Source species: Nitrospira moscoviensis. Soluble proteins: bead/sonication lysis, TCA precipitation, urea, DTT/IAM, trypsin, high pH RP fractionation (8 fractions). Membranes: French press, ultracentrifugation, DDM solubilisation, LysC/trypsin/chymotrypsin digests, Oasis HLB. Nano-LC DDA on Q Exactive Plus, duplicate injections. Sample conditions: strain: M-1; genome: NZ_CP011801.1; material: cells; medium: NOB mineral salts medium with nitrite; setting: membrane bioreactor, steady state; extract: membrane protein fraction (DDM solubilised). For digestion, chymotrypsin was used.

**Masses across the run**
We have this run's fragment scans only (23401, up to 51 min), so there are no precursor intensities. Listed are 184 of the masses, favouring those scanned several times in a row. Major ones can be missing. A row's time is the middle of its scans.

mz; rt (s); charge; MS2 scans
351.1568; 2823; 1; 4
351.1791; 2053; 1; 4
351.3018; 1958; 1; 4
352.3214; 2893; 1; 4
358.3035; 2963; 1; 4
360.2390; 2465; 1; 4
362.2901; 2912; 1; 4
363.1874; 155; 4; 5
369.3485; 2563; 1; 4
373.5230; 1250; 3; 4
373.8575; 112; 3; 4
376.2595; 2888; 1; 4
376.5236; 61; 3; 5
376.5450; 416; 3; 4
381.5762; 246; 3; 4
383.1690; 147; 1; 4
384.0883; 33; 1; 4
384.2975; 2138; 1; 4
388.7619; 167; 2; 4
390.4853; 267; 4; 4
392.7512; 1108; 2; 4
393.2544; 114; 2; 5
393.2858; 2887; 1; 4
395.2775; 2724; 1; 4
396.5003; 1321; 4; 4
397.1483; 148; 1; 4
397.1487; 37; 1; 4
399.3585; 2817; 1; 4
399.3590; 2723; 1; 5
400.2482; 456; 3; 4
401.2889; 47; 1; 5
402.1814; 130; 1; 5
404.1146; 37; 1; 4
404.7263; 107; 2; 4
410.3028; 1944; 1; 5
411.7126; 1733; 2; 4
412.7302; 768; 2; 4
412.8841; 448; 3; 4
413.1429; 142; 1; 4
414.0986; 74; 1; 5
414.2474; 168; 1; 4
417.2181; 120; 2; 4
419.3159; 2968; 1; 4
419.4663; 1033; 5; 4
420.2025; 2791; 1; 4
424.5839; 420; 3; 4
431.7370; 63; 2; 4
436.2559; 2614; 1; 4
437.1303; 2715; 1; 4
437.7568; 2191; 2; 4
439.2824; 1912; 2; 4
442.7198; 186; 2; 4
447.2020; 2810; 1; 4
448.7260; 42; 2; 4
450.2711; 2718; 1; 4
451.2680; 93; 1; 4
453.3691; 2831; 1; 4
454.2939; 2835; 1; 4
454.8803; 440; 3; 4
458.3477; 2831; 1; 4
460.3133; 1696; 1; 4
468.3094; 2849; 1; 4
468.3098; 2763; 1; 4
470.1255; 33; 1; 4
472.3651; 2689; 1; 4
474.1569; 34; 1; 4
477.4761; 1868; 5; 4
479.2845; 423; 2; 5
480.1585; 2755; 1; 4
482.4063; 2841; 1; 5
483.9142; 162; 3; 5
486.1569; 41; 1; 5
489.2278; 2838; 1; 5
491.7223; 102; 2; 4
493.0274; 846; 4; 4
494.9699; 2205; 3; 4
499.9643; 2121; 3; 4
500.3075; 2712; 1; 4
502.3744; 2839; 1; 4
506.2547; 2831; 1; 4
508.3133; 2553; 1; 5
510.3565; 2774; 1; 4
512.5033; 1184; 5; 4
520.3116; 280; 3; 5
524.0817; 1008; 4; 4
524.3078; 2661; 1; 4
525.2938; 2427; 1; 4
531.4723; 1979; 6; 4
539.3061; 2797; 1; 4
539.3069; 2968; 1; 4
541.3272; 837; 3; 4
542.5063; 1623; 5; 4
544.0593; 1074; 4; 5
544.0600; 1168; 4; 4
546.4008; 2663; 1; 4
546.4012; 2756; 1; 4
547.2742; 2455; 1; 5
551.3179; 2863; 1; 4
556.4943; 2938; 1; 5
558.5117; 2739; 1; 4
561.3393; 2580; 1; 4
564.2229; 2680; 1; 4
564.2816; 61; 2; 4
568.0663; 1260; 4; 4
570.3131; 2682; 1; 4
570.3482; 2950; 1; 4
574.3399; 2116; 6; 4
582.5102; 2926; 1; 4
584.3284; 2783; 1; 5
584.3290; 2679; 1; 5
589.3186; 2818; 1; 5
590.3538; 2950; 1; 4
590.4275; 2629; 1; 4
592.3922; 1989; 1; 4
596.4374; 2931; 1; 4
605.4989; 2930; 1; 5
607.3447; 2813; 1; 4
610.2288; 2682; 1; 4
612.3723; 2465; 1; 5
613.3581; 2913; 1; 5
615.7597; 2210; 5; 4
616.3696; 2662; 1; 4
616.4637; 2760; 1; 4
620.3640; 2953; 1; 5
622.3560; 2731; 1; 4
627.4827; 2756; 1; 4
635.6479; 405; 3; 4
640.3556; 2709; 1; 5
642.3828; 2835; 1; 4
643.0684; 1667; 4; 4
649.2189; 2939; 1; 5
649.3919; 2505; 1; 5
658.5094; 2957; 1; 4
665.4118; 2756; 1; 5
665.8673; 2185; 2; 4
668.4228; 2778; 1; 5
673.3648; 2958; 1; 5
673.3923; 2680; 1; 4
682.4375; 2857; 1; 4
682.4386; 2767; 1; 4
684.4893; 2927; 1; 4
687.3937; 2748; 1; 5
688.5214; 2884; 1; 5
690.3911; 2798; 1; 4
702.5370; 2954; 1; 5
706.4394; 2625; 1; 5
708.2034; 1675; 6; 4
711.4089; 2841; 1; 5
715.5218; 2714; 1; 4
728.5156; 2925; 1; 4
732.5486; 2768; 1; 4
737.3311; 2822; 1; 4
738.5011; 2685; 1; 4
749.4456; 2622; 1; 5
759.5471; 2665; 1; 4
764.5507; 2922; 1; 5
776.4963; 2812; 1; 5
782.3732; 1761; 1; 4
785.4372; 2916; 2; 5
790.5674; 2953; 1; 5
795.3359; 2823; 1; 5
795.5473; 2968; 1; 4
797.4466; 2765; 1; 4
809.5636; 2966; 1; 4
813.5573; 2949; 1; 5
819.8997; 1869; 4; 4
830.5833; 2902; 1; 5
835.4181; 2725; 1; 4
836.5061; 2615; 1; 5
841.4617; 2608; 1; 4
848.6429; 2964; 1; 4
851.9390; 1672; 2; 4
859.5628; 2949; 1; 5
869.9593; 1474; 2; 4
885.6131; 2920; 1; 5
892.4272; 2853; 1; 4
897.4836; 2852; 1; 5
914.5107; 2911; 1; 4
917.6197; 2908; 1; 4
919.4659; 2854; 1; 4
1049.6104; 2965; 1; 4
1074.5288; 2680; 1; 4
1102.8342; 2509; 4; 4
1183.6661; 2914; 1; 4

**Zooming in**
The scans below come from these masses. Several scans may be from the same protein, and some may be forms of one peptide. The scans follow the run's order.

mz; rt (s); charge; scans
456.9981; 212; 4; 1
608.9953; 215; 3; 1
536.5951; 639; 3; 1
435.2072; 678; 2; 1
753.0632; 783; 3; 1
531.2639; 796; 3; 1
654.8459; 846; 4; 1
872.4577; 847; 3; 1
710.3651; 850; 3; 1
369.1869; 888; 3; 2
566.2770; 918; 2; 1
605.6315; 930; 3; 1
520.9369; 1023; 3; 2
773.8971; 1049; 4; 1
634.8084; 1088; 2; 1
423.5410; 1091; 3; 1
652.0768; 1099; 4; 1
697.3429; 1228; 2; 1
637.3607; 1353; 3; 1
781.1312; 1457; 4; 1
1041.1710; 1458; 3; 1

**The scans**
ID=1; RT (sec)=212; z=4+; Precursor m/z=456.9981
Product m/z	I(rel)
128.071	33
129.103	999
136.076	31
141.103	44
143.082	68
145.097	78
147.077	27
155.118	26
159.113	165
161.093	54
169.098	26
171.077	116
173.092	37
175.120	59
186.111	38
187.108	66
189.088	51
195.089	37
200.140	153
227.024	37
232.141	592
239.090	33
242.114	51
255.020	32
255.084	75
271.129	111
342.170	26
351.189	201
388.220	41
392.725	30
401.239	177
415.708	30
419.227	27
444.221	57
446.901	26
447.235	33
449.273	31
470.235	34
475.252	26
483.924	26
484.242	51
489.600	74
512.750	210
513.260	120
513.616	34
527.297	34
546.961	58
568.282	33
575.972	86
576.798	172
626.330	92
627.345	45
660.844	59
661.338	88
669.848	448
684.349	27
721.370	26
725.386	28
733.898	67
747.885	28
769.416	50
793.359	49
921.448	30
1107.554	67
Labelled peaks: 175.120 -> y1 +R, 232.141 -> y2 +G, 444.221 -> y4 +PD, 351.189 -> y6^2 +TR, 415.708 -> y7^2 +E, 484.242 -> y8^2 +H, 512.750 -> y9^2 +G, 342.170 -> y9^3, 576.798 -> y10^2 +K, 626.330 -> y11^2 +V, 669.848 -> y12^2 +S, 446.901 -> y12^3, 733.898 -> y13^2 +K, 489.600 -> y13^3, 769.416 -> y14^2 +A, 546.961 -> y15^3 +T, 575.972 -> y16^3 +S, 187.108 -> b2 +VS, 684.349 -> y6-NH3, 568.282 -> y10-NH3^2, 660.844 -> y12-H2O^2, 661.338 -> y12-NH3^2, 725.386 -> y13-NH3^2, 169.098 -> b2-H2O, 159.113 -> a2, 145.097 -> internal TA-CO, 161.093 -> internal ST-CO, 171.077 -> internal ST-H2O, 173.092 -> internal TA, 189.088 -> internal ST, 195.089 -> internal GH, 200.140 -> internal AK, 388.220 -> internal STAK, 470.235 -> internal TRPD, 447.235 -> y12^3 M+1
Best hit: VSTAKSVKGHETRPDGR (confident)
Source protein: Putative Nitrite oxidoreductase, alpha subunit (NITMOv2_4538, A0A0K2GJY5)

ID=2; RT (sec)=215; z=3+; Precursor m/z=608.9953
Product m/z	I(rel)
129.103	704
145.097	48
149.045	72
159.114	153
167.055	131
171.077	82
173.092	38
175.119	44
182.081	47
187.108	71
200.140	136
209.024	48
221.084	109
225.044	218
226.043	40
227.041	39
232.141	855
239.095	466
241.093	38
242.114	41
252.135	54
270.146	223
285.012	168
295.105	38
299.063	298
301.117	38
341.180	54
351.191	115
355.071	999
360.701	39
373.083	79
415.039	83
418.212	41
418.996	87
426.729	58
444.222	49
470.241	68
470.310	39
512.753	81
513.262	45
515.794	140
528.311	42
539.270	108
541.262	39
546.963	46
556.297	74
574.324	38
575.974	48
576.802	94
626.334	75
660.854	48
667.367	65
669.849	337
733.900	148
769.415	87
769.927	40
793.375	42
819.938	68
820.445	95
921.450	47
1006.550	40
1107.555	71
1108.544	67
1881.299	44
The same neutral mass as scan 1, at another charge and at about the same time. Shared peaks include scan 1's y9^2, y10^2, y11^2, y12^2, y13^2, y14^2, y15^3 and y16^3.
Labelled peaks: 175.119 -> y1 +R, 232.141 -> y2 +G, 444.222 -> y4 +PD, 351.191 -> y6^2 +TR, 512.753 -> y9^2 +GHE, 576.802 -> y10^2 +K, 626.334 -> y11^2 +V, 669.849 -> y12^2 +S, 733.900 -> y13^2 +K, 769.415 -> y14^2 +A, 819.938 -> y15^2 +T, 546.963 -> y15^3, 575.974 -> y16^3 +S, 187.108 -> b2 +VS, 574.324 -> b6, 660.854 -> y12-H2O^2, 270.146 -> b3-H2O, 341.180 -> b4-H2O, 159.114 -> a2, 470.241 -> internal TRPD, 820.445 -> y15^2 M+1
Best hit: VSTAKSVKGHETRPDGR (confident)
Source protein: Putative Nitrite oxidoreductase, alpha subunit (NITMOv2_4538, A0A0K2GJY5)

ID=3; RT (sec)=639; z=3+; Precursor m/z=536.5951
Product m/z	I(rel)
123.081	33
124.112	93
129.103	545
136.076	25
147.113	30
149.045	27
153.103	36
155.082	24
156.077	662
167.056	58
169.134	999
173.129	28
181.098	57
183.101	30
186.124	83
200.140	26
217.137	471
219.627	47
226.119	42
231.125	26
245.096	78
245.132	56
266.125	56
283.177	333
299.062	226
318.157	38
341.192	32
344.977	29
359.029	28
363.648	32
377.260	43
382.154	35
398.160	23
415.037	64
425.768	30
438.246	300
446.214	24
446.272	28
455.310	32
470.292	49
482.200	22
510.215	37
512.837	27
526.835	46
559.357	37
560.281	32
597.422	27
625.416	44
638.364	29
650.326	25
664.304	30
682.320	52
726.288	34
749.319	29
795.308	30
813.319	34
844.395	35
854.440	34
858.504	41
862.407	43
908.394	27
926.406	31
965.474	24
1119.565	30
Labelled peaks: 156.077 -> y1 +H, 341.192 -> y3 +GK, 438.246 -> y4 +P, 219.627 -> y4^2, 638.364 -> y6 +SL, 854.440 -> y8 +TD, 1119.565 -> y10 +HQ, 560.281 -> y10^2, 682.320 -> y12^2 +PM(ox), 245.132 -> b2 +LM, 965.474 -> y9-NH3, 650.326 -> y12-CH4SO^2, 217.137 -> a2, 283.177 -> internal PGK, 382.154 -> internal PM(ox)H, 482.200 -> internal HQTD, 510.215 -> internal PM(ox)HQ, 726.288 -> internal PM(ox)HQTD
Best hit: LMPM(ox)HQTDSLPGKH (confident)
Source protein: Putative Nitrite oxidoreductase, alpha subunit (NITMOv2_4538, A0A0K2GJY5)

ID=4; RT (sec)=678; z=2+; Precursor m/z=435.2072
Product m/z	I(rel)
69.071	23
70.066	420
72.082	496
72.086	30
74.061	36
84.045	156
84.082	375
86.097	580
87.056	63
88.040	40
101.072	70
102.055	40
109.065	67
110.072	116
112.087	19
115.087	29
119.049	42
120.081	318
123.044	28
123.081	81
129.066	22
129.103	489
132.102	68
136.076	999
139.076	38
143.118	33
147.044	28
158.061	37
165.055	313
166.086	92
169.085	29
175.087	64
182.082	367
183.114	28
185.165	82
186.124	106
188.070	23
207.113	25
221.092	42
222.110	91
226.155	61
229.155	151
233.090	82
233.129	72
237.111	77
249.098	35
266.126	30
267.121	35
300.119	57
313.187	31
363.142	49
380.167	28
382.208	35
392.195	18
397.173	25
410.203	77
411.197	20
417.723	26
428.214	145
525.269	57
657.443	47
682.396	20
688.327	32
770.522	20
Labelled peaks: 182.082 -> y1 +Y, 226.155 -> b2 +KP, 313.187 -> b3 +S, 428.214 -> b4 +D, 525.269 -> b5 +P, 688.327 -> b6 +Y, 410.203 -> b4-H2O, 300.119 -> internal PSD, 397.173 -> internal PSDP, 70.066 -> imm(P), 84.082 -> imm(K-NH3), 88.040 -> imm(D), 136.076 -> imm(Y)
Best hit: KPSDPYY (confident)
Source protein: Putative Nitrite oxidoreductase, alpha subunit (NITMOv2_4538, A0A0K2GJY5)

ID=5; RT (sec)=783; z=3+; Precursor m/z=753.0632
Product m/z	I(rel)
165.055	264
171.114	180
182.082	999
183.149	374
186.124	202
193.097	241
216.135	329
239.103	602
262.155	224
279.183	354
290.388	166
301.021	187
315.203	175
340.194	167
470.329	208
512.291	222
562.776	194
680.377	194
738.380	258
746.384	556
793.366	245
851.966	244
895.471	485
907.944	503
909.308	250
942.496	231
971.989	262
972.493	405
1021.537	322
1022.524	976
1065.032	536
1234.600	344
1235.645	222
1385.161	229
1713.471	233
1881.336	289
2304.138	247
Labelled peaks: 182.082 -> y1 +Y, 239.103 -> y2 +G, 738.380 -> y7, 1022.524 -> y10 +GRA, 1234.600 -> y12 +PD, 746.384 -> y14^2 +TR, 907.944 -> y17^2 +GHE, 971.989 -> y18^2 +K, 1021.537 -> y19^2 +V, 1065.032 -> y20^2 +S, 216.135 -> b2 +KS, 315.203 -> b3 +V, 512.291 -> b9^2, 1235.645 -> b11 +PD, 171.114 -> internal AV, 186.124 -> internal KG, 972.493 -> y18^2 M+1
Best hit: KSVKGHETRPDGRAIAVDTGY (confident)
Source protein: Putative Nitrite oxidoreductase, alpha subunit (NITMOv2_4538, A0A0K2GJY5)

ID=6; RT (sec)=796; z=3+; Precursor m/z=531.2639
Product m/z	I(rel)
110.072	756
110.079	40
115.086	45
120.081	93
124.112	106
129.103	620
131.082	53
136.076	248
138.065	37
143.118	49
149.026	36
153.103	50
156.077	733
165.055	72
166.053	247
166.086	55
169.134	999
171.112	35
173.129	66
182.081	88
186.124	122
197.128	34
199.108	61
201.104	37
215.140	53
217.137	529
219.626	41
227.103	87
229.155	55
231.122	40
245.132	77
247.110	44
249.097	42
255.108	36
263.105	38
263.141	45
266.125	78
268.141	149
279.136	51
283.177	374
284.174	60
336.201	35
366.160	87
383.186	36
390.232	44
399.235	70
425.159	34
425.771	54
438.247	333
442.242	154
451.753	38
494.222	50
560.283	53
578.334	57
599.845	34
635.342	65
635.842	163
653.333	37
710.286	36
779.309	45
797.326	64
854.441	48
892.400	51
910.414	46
Compared with scan 3, the neutral mass is about 15.99 Da lighter. Recurring here: that scan's b2, y1, y4, y4^2, y8 and y10^2.
Labelled peaks: 156.077 -> y1 +H, 284.174 -> y2 +K, 438.247 -> y4 +PG, 219.626 -> y4^2, 854.441 -> y8, 560.283 -> y10^2 +HQ, 245.132 -> b2 +LM, 138.065 -> y1-H2O, 217.137 -> a2, 283.177 -> internal PGK, 366.160 -> internal PMH, 494.222 -> internal PMHQ, 110.072 -> imm(H)
Best hit: LMPMHQTDSLPGKH (fairly confident)
Source protein: Putative Nitrite oxidoreductase, alpha subunit (NITMOv2_4538, A0A0K2GJY5)

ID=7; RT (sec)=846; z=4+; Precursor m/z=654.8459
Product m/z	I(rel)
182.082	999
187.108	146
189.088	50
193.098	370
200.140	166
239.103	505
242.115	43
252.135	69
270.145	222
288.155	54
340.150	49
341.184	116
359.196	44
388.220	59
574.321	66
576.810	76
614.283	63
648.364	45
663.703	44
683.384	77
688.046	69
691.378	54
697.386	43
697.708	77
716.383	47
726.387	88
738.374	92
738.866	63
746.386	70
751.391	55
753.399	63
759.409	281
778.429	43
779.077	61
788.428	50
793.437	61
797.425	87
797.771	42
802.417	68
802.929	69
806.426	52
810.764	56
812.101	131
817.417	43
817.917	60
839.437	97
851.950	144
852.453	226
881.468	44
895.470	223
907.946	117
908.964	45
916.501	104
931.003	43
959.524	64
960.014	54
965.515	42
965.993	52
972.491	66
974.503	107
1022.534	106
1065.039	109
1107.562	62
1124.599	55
Labelled peaks: 182.082 -> y1 +Y, 239.103 -> y2 +G, 340.150 -> y3 +T, 738.374 -> y7, 965.515 -> y9 +RA, 1022.534 -> y10 +G, 746.386 -> y14^2, 907.946 -> y17^2 +GHE, 1065.039 -> y20^2 +SVK, 839.437 -> y24^3, 187.108 -> b2 +VS, 288.155 -> b3 +T, 359.196 -> b4 +A, 574.321 -> b6 +KS, 1124.599 -> b11, 691.378 -> b13^2 +TR, 797.425 -> b15^2 +PD, 688.046 -> b20^3, 759.409 -> b22^3 +VD, 812.101 -> b24^3 +TG, 270.145 -> b3-H2O, 341.184 -> b4-H2O, 1107.562 -> b11-NH3, 788.428 -> b15-H2O^2, 817.417 -> b16-NH3^2, 895.470 -> b17-NH3^2, 931.003 -> b18-NH3^2, 189.088 -> internal ST, 200.140 -> internal AK, 388.220 -> internal STAK, 817.917 -> b16-NH3^2 M+1
Best hit: VSTAKSVKGHETRPDGRAIAVDTGY via the M+1 peak (confident)
Source protein: Putative Nitrite oxidoreductase, alpha subunit (NITMOv2_4538, A0A0K2GJY5)

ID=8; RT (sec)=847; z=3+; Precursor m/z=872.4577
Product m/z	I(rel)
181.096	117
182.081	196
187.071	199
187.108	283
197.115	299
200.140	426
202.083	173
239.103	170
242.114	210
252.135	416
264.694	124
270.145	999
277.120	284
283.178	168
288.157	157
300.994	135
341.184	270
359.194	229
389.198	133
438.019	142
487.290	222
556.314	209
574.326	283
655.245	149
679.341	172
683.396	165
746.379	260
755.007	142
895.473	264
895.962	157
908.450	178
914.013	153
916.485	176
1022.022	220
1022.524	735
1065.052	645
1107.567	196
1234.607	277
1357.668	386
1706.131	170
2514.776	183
Compared with scan 5, the neutral mass is about 358.18 Da heavier. Recurring here: that scan's y1, y2, y10, y12, y14^2 and y20^2. Moved by the same mass: scan 5's b2 to 574.326 (b6 here).
Labelled peaks: 182.081 -> y1 +Y, 239.103 -> y2 +G, 1022.524 -> y10, 1234.607 -> y12 +PD, 746.379 -> y14^2 +TR, 1065.052 -> y20^2, 187.108 -> b2 +VS, 288.157 -> b3 +T, 359.194 -> b4 +A, 487.290 -> b5 +K, 574.326 -> b6 +S, 270.145 -> b3-H2O, 341.184 -> b4-H2O, 556.314 -> b6-H2O, 1107.567 -> b11-NH3, 895.473 -> b17-NH3^2, 200.140 -> internal AK
Best hit: VSTAKSVKGHETRPDGRAIAVDTGY (fairly confident)
Source protein: Putative Nitrite oxidoreductase, alpha subunit (NITMOv2_4538, A0A0K2GJY5)

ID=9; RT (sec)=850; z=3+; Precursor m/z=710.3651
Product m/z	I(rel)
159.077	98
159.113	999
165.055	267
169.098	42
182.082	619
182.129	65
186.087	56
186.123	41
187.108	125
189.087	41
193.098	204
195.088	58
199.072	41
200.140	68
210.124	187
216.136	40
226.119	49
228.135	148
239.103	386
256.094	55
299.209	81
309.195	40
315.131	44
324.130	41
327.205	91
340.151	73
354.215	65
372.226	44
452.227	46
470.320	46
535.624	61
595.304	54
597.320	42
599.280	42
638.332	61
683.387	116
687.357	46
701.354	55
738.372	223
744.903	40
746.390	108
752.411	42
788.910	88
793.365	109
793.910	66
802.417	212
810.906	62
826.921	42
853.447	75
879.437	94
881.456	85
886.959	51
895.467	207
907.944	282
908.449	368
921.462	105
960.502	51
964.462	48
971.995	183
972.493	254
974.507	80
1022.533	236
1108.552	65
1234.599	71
Relative to scan 5, the neutral mass is about 128.09 Da lighter. Shared peaks include that scan's y1, y2, y7, y10, y12, y14^2, y17^2 and y18^2. Moved by the same mass: that scan's b3 to 187.108 (b2 here).
Labelled peaks: 182.082 -> y1 +Y, 239.103 -> y2 +G, 340.151 -> y3 +T, 738.372 -> y7, 1022.533 -> y10 +GRA, 1234.599 -> y12 +PD, 746.390 -> y14^2 +TR, 810.906 -> y15^2 +E, 879.437 -> y16^2 +H, 907.944 -> y17^2 +G, 971.995 -> y18^2 +K, 187.108 -> b2 +SV, 372.226 -> b4 +KG, 638.332 -> b6 +HE, 895.467 -> b8 +TR, 974.507 -> b19^2, 169.098 -> b2-H2O, 354.215 -> b4-H2O, 687.357 -> b13-H2O^2, 886.959 -> b17-NH3^2, 159.113 -> a2, 159.077 -> internal TG, 186.123 -> internal KG, 195.088 -> internal GH, 324.130 -> internal GHE, 452.227 -> internal KGHE, 908.449 -> y17^2 M+1, 972.493 -> y18^2 M+1
Best hit: SVKGHETRPDGRAIAVDTGY (confident)
Source protein: Putative Nitrite oxidoreductase, alpha subunit (NITMOv2_4538, A0A0K2GJY5)

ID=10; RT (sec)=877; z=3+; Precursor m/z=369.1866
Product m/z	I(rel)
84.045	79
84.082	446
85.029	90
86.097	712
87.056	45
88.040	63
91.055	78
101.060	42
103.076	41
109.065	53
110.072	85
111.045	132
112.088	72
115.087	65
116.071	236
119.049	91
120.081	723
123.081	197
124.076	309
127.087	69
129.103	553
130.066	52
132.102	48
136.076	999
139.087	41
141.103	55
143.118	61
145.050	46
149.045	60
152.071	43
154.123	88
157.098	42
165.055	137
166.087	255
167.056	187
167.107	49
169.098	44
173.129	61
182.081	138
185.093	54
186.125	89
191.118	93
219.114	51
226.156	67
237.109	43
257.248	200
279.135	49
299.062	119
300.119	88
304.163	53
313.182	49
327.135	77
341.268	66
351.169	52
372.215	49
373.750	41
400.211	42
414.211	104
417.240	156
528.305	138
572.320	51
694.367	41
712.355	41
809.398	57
Labelled peaks: 182.081 -> y1 +Y, 279.135 -> y2 +P, 400.211 -> b3 +RGW, 528.305 -> b4 +K, 313.182 -> b5^2 +P, 414.211 -> b7^2 +SD, 809.398 -> b7-H2O, 372.215 -> a3, 84.082 -> imm(K-NH3), 88.040 -> imm(D), 112.088 -> imm(R-NH3), 136.076 -> imm(Y)
Best hit: RGWKPSDPY (confident)
Source protein: Putative Nitrite oxidoreductase, alpha subunit (NITMOv2_4538, A0A0K2GJY5)

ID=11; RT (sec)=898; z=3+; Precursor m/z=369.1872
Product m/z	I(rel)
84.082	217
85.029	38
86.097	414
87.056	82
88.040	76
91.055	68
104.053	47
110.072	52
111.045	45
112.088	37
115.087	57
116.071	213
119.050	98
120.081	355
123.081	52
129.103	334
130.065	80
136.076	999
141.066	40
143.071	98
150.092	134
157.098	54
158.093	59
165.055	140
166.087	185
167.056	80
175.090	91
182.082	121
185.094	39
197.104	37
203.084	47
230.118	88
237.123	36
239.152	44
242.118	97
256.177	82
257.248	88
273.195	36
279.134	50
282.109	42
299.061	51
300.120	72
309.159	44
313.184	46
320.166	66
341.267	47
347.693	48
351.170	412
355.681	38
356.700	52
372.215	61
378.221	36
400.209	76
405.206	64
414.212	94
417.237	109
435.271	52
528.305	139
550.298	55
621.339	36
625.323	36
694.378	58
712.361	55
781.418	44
The same precursor as scan 10 and at about the same time. The peaks in common include that scan's b3, b4, b5^2, b7^2, y1 and y2.
Labelled peaks: 182.082 -> y1 +Y, 279.134 -> y2 +P, 400.209 -> b3 +RGW, 528.305 -> b4 +K, 313.184 -> b5^2 +P, 356.700 -> b6^2 +S, 414.212 -> b7^2 +D, 197.104 -> b2-NH3, 694.378 -> b6-H2O, 347.693 -> b6-H2O^2, 405.206 -> b7-H2O^2, 372.215 -> a3, 282.109 -> internal PSD-H2O, 300.120 -> internal PSD, 84.082 -> imm(K-NH3), 88.040 -> imm(D), 112.088 -> imm(R-NH3), 136.076 -> imm(Y)
Best hit: RGWKPSDPY (confident)
Source protein: Putative Nitrite oxidoreductase, alpha subunit (NITMOv2_4538, A0A0K2GJY5)

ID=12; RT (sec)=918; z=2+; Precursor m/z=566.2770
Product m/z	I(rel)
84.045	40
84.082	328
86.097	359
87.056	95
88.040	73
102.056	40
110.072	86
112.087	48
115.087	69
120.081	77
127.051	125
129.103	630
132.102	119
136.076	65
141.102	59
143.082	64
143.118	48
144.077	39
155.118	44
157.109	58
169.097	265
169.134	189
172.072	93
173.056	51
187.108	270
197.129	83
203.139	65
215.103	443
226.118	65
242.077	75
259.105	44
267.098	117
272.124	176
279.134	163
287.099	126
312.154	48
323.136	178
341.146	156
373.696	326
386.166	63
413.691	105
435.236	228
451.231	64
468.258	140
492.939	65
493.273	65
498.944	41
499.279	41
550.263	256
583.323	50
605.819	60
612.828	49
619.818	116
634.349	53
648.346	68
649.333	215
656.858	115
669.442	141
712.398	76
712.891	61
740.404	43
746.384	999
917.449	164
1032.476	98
Labelled peaks: 279.134 -> y2 +PY, 435.236 -> y3 +R, 550.263 -> y4 +D, 649.333 -> y5 +V, 746.384 -> y6 +P, 373.696 -> y6^2, 917.449 -> y8 +GN, 1032.476 -> y9 +D, 215.103 -> b2 +VD, 272.124 -> b3 +G, 386.166 -> b4 +N, 187.108 -> a2, 287.099 -> internal DGN, 312.154 -> internal PVD, 468.258 -> internal PVDR, 87.056 -> imm(N), 88.040 -> imm(D), 112.087 -> imm(R-NH3), 136.076 -> imm(Y)
Best hit: VDGNPVDRPY (confident)
Source protein: Putative Nitrite oxidoreductase, alpha subunit (NITMOv2_4538, A0A0K2GJY5)

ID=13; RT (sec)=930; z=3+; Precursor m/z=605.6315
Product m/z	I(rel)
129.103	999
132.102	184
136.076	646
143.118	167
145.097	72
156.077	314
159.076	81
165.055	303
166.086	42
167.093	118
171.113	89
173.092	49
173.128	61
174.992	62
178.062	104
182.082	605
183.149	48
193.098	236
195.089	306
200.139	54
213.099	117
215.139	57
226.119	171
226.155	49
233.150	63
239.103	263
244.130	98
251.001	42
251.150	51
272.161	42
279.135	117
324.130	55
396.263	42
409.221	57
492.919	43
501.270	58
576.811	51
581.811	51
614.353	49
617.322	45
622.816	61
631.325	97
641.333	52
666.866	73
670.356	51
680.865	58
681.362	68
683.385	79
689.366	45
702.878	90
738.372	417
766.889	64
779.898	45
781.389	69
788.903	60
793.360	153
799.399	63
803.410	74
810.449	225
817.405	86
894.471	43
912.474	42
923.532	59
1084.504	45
Compared with scan 9, this peptide measures about 314.20 Da lighter. Shared peaks include that scan's y1, y2 and y7. Moved by the same mass, divided by the ion's charge: that scan's b6 to 324.130 (b3 here), b19^2 to 817.405 (b16^2 here).
Labelled peaks: 182.082 -> y1 +Y, 239.103 -> y2 +G, 738.372 -> y7, 195.089 -> b2 +GH, 324.130 -> b3 +E, 793.360 -> b7, 631.325 -> b12^2, 680.865 -> b13^2 +V, 788.903 -> b15^2 +DT, 817.405 -> b16^2 +G, 622.816 -> b12-NH3^2, 779.898 -> b15-H2O^2, 167.093 -> a2, 136.076 -> imm(Y), 681.362 -> b13^2 M+1
Best hit: GHETRPDGRAIAVDTGY (confident)
Source protein: Putative Nitrite oxidoreductase, alpha subunit (NITMOv2_4538, A0A0K2GJY5)

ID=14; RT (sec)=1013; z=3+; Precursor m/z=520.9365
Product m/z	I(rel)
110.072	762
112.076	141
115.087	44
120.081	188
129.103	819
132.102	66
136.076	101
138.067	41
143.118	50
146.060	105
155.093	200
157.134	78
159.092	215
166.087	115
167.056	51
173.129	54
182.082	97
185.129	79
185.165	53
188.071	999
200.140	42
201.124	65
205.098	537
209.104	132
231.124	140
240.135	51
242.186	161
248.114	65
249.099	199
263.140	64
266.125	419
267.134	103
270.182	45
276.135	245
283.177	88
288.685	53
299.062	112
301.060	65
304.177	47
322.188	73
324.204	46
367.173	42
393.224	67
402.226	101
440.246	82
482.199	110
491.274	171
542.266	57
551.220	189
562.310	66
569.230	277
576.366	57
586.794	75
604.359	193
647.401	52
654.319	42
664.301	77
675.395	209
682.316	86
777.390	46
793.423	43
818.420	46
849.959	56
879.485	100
Labelled peaks: 205.098 -> y1 +W, 276.135 -> y2 +A, 879.485 -> y8, 440.246 -> y8^2, 266.125 -> b2 +HQ, 367.173 -> b3 +T, 482.199 -> b4 +D, 569.230 -> b5 +S, 682.316 -> b6 +L, 586.794 -> b11^2, 248.114 -> b2-H2O, 249.099 -> b2-NH3, 551.220 -> b5-H2O, 664.301 -> b6-H2O, 542.266 -> b10-H2O^2, 654.319 -> a6, 283.177 -> internal PGK, 322.188 -> internal HAI, 393.224 -> internal HAIA, 491.274 -> internal PGKHA, 604.359 -> internal PGKHAI, 110.072 -> imm(H), 159.092 -> imm(W)
Best hit: HQTDSLPGKHAIAW (confident)
Source protein: Putative Nitrite oxidoreductase, alpha subunit (NITMOv2_4538, A0A0K2GJY5)

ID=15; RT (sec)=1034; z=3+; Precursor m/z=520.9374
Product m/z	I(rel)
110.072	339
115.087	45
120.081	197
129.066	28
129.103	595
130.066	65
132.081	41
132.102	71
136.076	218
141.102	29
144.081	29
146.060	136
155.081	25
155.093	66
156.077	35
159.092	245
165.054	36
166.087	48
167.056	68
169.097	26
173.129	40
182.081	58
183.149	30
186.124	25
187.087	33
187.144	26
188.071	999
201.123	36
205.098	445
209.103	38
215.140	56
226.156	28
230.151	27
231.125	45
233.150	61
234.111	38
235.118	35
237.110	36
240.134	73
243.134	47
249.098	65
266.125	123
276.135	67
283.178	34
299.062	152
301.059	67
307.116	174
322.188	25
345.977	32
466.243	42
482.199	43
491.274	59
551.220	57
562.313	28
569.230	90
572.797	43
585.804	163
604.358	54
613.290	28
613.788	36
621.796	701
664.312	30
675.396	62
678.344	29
The same precursor as scan 14 and at about the same time. Shared peaks include scan 14's b2, b4, b5, y1 and y2.
Labelled peaks: 205.098 -> y1 +W, 276.135 -> y2 +A, 266.125 -> b2 +HQ, 482.199 -> b4 +TD, 569.230 -> b5 +S, 187.087 -> y1-H2O, 249.098 -> b2-NH3, 551.220 -> b5-H2O, 664.312 -> b6-H2O, 283.178 -> internal PGK, 322.188 -> internal HAI, 491.274 -> internal PGKHA, 604.358 -> internal PGKHAI, 110.072 -> imm(H), 159.092 -> imm(W)
Best hit: HQTDSLPGKHAIAW (fairly confident)
Source protein: Putative Nitrite oxidoreductase, alpha subunit (NITMOv2_4538, A0A0K2GJY5)

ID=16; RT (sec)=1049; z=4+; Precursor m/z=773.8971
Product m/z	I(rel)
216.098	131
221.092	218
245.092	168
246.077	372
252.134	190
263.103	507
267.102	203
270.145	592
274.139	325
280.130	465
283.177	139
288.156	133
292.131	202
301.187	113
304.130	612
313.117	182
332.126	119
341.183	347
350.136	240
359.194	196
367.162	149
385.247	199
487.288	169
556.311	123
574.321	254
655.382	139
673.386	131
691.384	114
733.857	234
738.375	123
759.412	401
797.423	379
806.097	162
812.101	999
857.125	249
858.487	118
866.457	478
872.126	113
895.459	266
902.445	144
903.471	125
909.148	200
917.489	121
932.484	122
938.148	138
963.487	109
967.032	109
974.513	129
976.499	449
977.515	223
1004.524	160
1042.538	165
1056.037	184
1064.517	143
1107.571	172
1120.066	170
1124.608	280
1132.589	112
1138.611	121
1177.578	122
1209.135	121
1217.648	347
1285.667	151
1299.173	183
Labelled peaks: 280.130 -> y2 +NF, 367.162 -> y3 +S, 288.156 -> b3 +VST, 359.194 -> b4 +A, 487.288 -> b5 +K, 574.321 -> b6 +S, 673.386 -> b7 +V, 1124.608 -> b11, 691.384 -> b13^2 +TR, 797.423 -> b15^2 +PD, 1138.611 -> b22^2, 759.412 -> b22^3, 1217.648 -> b24^2 +TG, 812.101 -> b24^3, 1299.173 -> b25^2 +Y, 866.457 -> b25^3, 909.148 -> b26^3 +Q, 938.148 -> b27^3 +S, 263.103 -> y2-NH3, 350.136 -> y3-NH3, 270.145 -> b3-H2O, 341.183 -> b4-H2O, 556.311 -> b6-H2O, 655.382 -> b7-H2O, 1209.135 -> b24-NH3^2, 216.098 -> internal QS, 221.092 -> internal GY, 283.177 -> internal TAK-H2O, 292.131 -> internal YQ, 301.187 -> internal TAK
Best hit: VSTAKSVKGHETRPDGRAIAVDTGYQSNF via the M+1 peak (fairly confident)
Source protein: Putative Nitrite oxidoreductase, alpha subunit (NITMOv2_4538, A0A0K2GJY5)

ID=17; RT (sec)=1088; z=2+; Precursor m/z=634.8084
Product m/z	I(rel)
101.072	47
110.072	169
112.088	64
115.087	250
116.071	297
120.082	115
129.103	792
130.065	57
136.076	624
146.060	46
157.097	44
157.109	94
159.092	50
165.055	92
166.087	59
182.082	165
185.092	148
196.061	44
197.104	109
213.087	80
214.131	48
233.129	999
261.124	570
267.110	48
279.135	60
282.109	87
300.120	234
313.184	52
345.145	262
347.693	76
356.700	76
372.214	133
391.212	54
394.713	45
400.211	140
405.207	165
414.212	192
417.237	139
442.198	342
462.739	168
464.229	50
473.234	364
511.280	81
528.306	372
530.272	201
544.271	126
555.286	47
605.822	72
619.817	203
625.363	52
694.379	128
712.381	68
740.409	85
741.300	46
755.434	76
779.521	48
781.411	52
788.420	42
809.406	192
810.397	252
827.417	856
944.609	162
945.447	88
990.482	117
Compared with scan 11, this peptide measures about 163.06 Da heavier. The peaks in common include that scan's b3, b4, b5^2, b6^2, b7^2 and y1. Moved by the same mass: that scan's y2 to 442.198 (y3 here).
Labelled peaks: 182.082 -> y1 +Y, 345.145 -> y2 +Y, 442.198 -> y3 +P, 214.131 -> b2 +RG, 400.211 -> b3 +W, 528.306 -> b4 +K, 625.363 -> b5 +P, 313.184 -> b5^2, 356.700 -> b6^2 +S, 827.417 -> b7 +D, 414.212 -> b7^2, 462.739 -> b8^2 +P, 544.271 -> b9^2 +Y, 197.104 -> b2-NH3, 511.280 -> b4-NH3, 694.379 -> b6-H2O, 347.693 -> b6-H2O^2, 809.406 -> b7-H2O, 810.397 -> b7-NH3, 405.207 -> b7-H2O^2, 372.214 -> a3, 157.097 -> internal PS-CO, 185.092 -> internal PS, 213.087 -> internal DP, 233.129 -> internal PY-CO, 261.124 -> internal PY, 282.109 -> internal PSD-H2O, 300.120 -> internal PSD, 112.088 -> imm(R-NH3), 136.076 -> imm(Y), 159.092 -> imm(W)
Best hit: RGWKPSDPYY (confident)
Source protein: Putative Nitrite oxidoreductase, alpha subunit (NITMOv2_4538, A0A0K2GJY5)

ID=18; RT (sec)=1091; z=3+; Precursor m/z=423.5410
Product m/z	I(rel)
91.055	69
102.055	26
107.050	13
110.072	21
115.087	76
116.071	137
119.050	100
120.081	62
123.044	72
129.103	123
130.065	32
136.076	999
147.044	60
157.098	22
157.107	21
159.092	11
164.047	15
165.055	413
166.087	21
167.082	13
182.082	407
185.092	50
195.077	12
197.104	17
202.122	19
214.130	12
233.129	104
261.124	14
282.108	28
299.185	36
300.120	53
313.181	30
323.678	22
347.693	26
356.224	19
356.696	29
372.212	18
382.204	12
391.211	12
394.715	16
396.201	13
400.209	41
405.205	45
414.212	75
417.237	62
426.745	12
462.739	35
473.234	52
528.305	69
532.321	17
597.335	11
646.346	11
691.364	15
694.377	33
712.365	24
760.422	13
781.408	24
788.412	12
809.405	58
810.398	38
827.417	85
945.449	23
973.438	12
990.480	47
Same neutral mass as scan 17, in a different charge state and at about the same time. Shared peaks include scan 17's b3, b4, b5^2, b6^2, b7, b7^2, b8^2 and y1.
Labelled peaks: 182.082 -> y1 +Y, 214.130 -> b2 +RG, 400.209 -> b3 +W, 528.305 -> b4 +K, 313.181 -> b5^2 +P, 356.696 -> b6^2 +S, 827.417 -> b7 +D, 414.212 -> b7^2, 462.739 -> b8^2 +P, 197.104 -> b2-NH3, 694.377 -> b6-H2O, 347.693 -> b6-H2O^2, 809.405 -> b7-H2O, 810.398 -> b7-NH3, 405.205 -> b7-H2O^2, 372.212 -> a3, 157.098 -> internal PS-CO, 167.082 -> internal PS-H2O, 185.092 -> internal PS, 233.129 -> internal PY-CO, 261.124 -> internal PY, 282.108 -> internal PSD-H2O, 300.120 -> internal PSD, 136.076 -> imm(Y), 159.092 -> imm(W)
Best hit: RGWKPSDPYY (confident)
Source protein: Putative Nitrite oxidoreductase, alpha subunit (NITMOv2_4538, A0A0K2GJY5)

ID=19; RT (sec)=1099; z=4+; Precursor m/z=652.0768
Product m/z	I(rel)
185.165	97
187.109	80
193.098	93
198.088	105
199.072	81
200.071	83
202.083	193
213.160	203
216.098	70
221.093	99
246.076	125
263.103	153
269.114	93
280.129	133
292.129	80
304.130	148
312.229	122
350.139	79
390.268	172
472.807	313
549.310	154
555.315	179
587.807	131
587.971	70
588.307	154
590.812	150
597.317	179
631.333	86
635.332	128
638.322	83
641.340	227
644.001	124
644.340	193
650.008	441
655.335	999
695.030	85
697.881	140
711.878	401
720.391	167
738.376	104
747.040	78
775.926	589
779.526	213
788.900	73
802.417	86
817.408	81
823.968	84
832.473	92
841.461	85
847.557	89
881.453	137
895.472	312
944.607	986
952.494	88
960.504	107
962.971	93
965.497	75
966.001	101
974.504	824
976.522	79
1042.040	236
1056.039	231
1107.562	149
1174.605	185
Relative to scan 9, this peptide measures about 476.20 Da heavier. Shared peaks include scan 9's b2, b6, b8 and b19^2.
Labelled peaks: 280.129 -> y2 +NF, 187.109 -> b2 +SV, 638.322 -> b6, 895.472 -> b8 +TR, 1107.562 -> b10 +PD, 597.317 -> b17^3, 974.504 -> b19^2 +TG, 650.008 -> b19^3, 1056.039 -> b20^2 +Y, 747.040 -> b21^3 +Q, 263.103 -> y2-NH3, 350.139 -> y3-NH3, 965.497 -> b19-H2O^2, 966.001 -> b19-NH3^2
Best hit: SVKGHETRPDGRAIAVDTGYQSNF (fairly confident)
Source protein: Putative Nitrite oxidoreductase, alpha subunit (NITMOv2_4538, A0A0K2GJY5)

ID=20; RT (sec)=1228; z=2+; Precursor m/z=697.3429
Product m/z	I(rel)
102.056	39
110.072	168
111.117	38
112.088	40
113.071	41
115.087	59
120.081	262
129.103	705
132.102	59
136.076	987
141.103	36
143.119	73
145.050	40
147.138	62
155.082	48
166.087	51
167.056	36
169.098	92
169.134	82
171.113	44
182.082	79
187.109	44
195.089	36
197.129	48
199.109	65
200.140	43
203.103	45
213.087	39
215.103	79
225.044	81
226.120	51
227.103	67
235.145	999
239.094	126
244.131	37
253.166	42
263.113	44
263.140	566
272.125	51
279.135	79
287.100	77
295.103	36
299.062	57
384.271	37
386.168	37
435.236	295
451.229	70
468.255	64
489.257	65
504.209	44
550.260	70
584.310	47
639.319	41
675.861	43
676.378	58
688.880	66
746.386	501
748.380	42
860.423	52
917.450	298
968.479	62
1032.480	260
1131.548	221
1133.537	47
Relative to scan 12, this peptide measures about 262.13 Da heavier. The peaks in common include scan 12's y2, y3, y4, y6, y8 and y9.
Labelled peaks: 182.082 -> y1 +Y, 279.135 -> y2 +P, 435.236 -> y3 +R, 550.260 -> y4 +D, 746.386 -> y6 +PV, 860.423 -> y7 +N, 917.450 -> y8 +G, 1032.480 -> y9 +D, 1131.548 -> y10 +V, 263.140 -> b2 +VY, 235.145 -> a2, 169.134 -> internal PV-CO, 187.109 -> internal VD-CO, 197.129 -> internal PV, 215.103 -> internal VD, 272.125 -> internal VDG, 287.100 -> internal DGN, 386.168 -> internal VDGN, 468.255 -> internal PVDR, 112.088 -> imm(R-NH3), 136.076 -> imm(Y)
Best hit: VYVDGNPVDRPY (confident)
Source protein: Putative Nitrite oxidoreductase, alpha subunit (NITMOv2_4538, A0A0K2GJY5)

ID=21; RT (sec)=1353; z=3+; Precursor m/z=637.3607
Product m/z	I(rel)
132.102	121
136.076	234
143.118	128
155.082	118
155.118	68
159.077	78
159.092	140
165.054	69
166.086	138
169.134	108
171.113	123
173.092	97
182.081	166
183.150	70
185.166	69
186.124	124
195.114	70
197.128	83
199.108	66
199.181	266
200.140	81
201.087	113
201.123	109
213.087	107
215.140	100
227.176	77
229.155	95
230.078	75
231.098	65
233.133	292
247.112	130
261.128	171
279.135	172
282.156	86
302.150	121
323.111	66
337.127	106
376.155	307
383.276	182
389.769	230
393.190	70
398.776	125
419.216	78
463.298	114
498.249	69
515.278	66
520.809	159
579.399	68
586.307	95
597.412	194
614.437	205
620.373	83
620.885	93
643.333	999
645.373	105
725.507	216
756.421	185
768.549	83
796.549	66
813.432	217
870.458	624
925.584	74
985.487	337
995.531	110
Labelled peaks: 302.150 -> y2 +PW, 515.278 -> y4 +RG, 586.307 -> y5 +A, 643.333 -> y6 +G, 756.421 -> y7 +I, 813.432 -> y8 +G, 870.458 -> y9 +G, 985.487 -> y10 +D, 227.176 -> b2 +LI, 383.276 -> b3 +R, 597.412 -> b5 +IT, 725.507 -> b6 +K, 796.549 -> b7 +A, 398.776 -> b7^2, 925.584 -> b8 +E, 463.298 -> b8^2, 520.809 -> b9^2 +D, 498.249 -> y4-NH3, 579.399 -> b5-H2O, 389.769 -> b7-H2O^2, 199.181 -> a2, 768.549 -> a7, 143.118 -> internal GI-CO, 155.082 -> internal GP, 171.113 -> internal GI, 173.092 -> internal AE-CO, 197.128 -> internal IT-H2O, 200.140 -> internal KA, 201.087 -> internal AE, 215.140 -> internal IT, 230.078 -> internal DGG, 159.092 -> imm(W)
Best hit: LIRITKAEDGGIGARGPW (confident)
Source protein: Putative Nitrite oxidoreductase, alpha subunit (NITMOv2_4538, A0A0K2GJY5)

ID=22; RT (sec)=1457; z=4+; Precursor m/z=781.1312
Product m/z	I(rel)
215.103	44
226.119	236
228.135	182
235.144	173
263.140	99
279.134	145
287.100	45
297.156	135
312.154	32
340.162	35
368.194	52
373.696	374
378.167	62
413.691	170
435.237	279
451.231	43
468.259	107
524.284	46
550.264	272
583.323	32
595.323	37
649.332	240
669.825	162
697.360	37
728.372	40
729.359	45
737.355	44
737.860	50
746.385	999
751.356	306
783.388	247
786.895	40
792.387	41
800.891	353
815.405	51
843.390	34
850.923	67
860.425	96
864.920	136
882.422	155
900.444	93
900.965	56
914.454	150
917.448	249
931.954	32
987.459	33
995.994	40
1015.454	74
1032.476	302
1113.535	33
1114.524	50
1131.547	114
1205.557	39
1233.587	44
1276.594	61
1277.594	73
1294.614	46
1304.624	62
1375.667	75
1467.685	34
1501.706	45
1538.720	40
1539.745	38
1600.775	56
Against scan 20, the neutral mass is about 1727.82 Da heavier. Recurring here: scan 20's y2, y3, y4, y6, y7, y8, y9 and y10.
Labelled peaks: 279.134 -> y2 +PY, 435.237 -> y3 +R, 550.264 -> y4 +D, 649.332 -> y5 +V, 746.385 -> y6 +P, 373.696 -> y6^2, 860.425 -> y7 +N, 917.448 -> y8 +G, 1032.476 -> y9 +D, 1131.547 -> y10 +V, 1294.614 -> y11 +Y, 228.135 -> b2 +IN, 524.284 -> b5 +PQA, 595.323 -> b6 +A, 697.360 -> b13^2, 783.388 -> b15^2 +GD, 864.920 -> b16^2 +Y, 914.454 -> b17^2 +V, 995.994 -> b18^2 +Y, 728.372 -> y6-H2O, 729.359 -> y6-NH3, 1015.454 -> y9-NH3, 1113.535 -> y10-H2O, 1114.524 -> y10-NH3, 1276.594 -> y11-H2O, 1277.594 -> y11-NH3, 1375.667 -> y12-H2O, 1538.720 -> y13-H2O, 215.103 -> internal VD, 226.119 -> internal PQ, 235.144 -> internal YV-CO, 263.140 -> internal YV, 287.100 -> internal NDG, 297.156 -> internal PQA, 312.154 -> internal PVD, 340.162 -> internal NPQ, 368.194 -> internal PQAA, 378.167 -> internal DYV, 468.259 -> internal PVDR
Best hit: INPQAAKDRGINDGDYVYVDGNPVDRPY (confident)
Source protein: Putative Nitrite oxidoreductase, alpha subunit (NITMOv2_4538, A0A0K2GJY5)

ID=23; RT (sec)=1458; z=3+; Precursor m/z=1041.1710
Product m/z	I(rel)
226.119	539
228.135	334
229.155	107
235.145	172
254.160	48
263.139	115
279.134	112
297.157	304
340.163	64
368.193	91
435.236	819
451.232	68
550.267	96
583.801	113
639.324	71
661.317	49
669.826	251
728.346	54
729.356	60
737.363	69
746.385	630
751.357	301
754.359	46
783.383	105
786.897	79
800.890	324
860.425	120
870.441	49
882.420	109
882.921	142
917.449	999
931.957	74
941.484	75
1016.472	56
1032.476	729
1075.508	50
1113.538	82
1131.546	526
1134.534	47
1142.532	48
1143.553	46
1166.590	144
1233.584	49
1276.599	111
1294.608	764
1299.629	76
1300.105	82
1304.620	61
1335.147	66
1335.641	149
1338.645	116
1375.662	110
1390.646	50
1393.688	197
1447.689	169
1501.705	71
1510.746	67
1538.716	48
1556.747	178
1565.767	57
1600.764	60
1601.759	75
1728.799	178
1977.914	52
Same neutral mass as scan 22, at another charge and at about the same time. Shared peaks include scan 22's y3, y4, y6, y7, y8, y9, y10 and y11.
Labelled peaks: 279.134 -> y2 +PY, 435.236 -> y3 +R, 550.267 -> y4 +D, 746.385 -> y6 +PV, 860.425 -> y7 +N, 917.449 -> y8 +G, 1032.476 -> y9 +D, 1131.546 -> y10 +V, 1294.608 -> y11 +Y, 1393.688 -> y12 +V, 1556.747 -> y13 +Y, 1142.532 -> y20^2, 1299.629 -> y23^2 +AKD, 1335.147 -> y24^2 +A, 1447.689 -> y26^2 +PQ, 228.135 -> b2 +IN, 1565.767 -> b15, 783.383 -> b15^2, 729.356 -> y6-NH3, 1113.538 -> y10-H2O, 1276.599 -> y11-H2O, 1375.662 -> y12-H2O, 1538.716 -> y13-H2O, 1390.646 -> y25-NH3^2, 1335.641 -> b25-NH3^2, 226.119 -> internal PQ, 235.145 -> internal YV-CO, 254.160 -> internal RP, 263.139 -> internal YV, 297.157 -> internal PQA, 340.163 -> internal NPQ, 368.193 -> internal PQAA
Best hit: INPQAAKDRGINDGDYVYVDGNPVDRPY (confident)
Source protein: Putative Nitrite oxidoreductase, alpha subunit (NITMOv2_4538, A0A0K2GJY5)

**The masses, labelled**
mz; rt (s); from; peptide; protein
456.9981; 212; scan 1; VSTAKSVKGHETRPDGR; Putative Nitrite oxidoreductase, alpha subunit (A0A0K2GJY5)
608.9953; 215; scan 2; VSTAKSVKGHETRPDGR; Putative Nitrite oxidoreductase, alpha subunit (A0A0K2GJY5)
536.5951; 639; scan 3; LMPM(ox)HQTDSLPGKH; Putative Nitrite oxidoreductase, alpha subunit (A0A0K2GJY5)
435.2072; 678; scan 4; KPSDPYY; Putative Nitrite oxidoreductase, alpha subunit (A0A0K2GJY5)
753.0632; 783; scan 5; KSVKGHETRPDGRAIAVDTGY; Putative Nitrite oxidoreductase, alpha subunit (A0A0K2GJY5)
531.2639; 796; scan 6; LMPMHQTDSLPGKH; Putative Nitrite oxidoreductase, alpha subunit (A0A0K2GJY5)
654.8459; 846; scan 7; VSTAKSVKGHETRPDGRAIAVDTGY via the M+1 peak; Putative Nitrite oxidoreductase, alpha subunit (A0A0K2GJY5)
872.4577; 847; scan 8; VSTAKSVKGHETRPDGRAIAVDTGY; Putative Nitrite oxidoreductase, alpha subunit (A0A0K2GJY5)
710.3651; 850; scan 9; SVKGHETRPDGRAIAVDTGY; Putative Nitrite oxidoreductase, alpha subunit (A0A0K2GJY5)
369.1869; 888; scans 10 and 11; RGWKPSDPY; Putative Nitrite oxidoreductase, alpha subunit (A0A0K2GJY5)
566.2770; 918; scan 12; VDGNPVDRPY; Putative Nitrite oxidoreductase, alpha subunit (A0A0K2GJY5)
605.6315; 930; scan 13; GHETRPDGRAIAVDTGY; Putative Nitrite oxidoreductase, alpha subunit (A0A0K2GJY5)
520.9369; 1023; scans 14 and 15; HQTDSLPGKHAIAW; Putative Nitrite oxidoreductase, alpha subunit (A0A0K2GJY5)
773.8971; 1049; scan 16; VSTAKSVKGHETRPDGRAIAVDTGYQSNF via the M+1 peak; Putative Nitrite oxidoreductase, alpha subunit (A0A0K2GJY5)
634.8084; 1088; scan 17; RGWKPSDPYY; Putative Nitrite oxidoreductase, alpha subunit (A0A0K2GJY5)
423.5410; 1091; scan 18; RGWKPSDPYY; Putative Nitrite oxidoreductase, alpha subunit (A0A0K2GJY5)
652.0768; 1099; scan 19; SVKGHETRPDGRAIAVDTGYQSNF; Putative Nitrite oxidoreductase, alpha subunit (A0A0K2GJY5)
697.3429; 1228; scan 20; VYVDGNPVDRPY; Putative Nitrite oxidoreductase, alpha subunit (A0A0K2GJY5)
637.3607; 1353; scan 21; LIRITKAEDGGIGARGPW; Putative Nitrite oxidoreductase, alpha subunit (A0A0K2GJY5)
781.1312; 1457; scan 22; INPQAAKDRGINDGDYVYVDGNPVDRPY; Putative Nitrite oxidoreductase, alpha subunit (A0A0K2GJY5)
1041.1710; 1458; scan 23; INPQAAKDRGINDGDYVYVDGNPVDRPY; Putative Nitrite oxidoreductase, alpha subunit (A0A0K2GJY5)

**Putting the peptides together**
- Scans 1, 2, 3, 4, 5, 6, 7, 8, 9, 10, 11, 12, 13, 14, 15, 16, 17, 18, 19, 20, 21, 22 and 23: 16 peptides of Putative Nitrite oxidoreductase, alpha subunit (NITMOv2_4538, A0A0K2GJY5). These scans cover residues 955-992, 1020-1048, 1061-1078 and 1099-1116 of its 1145 residues.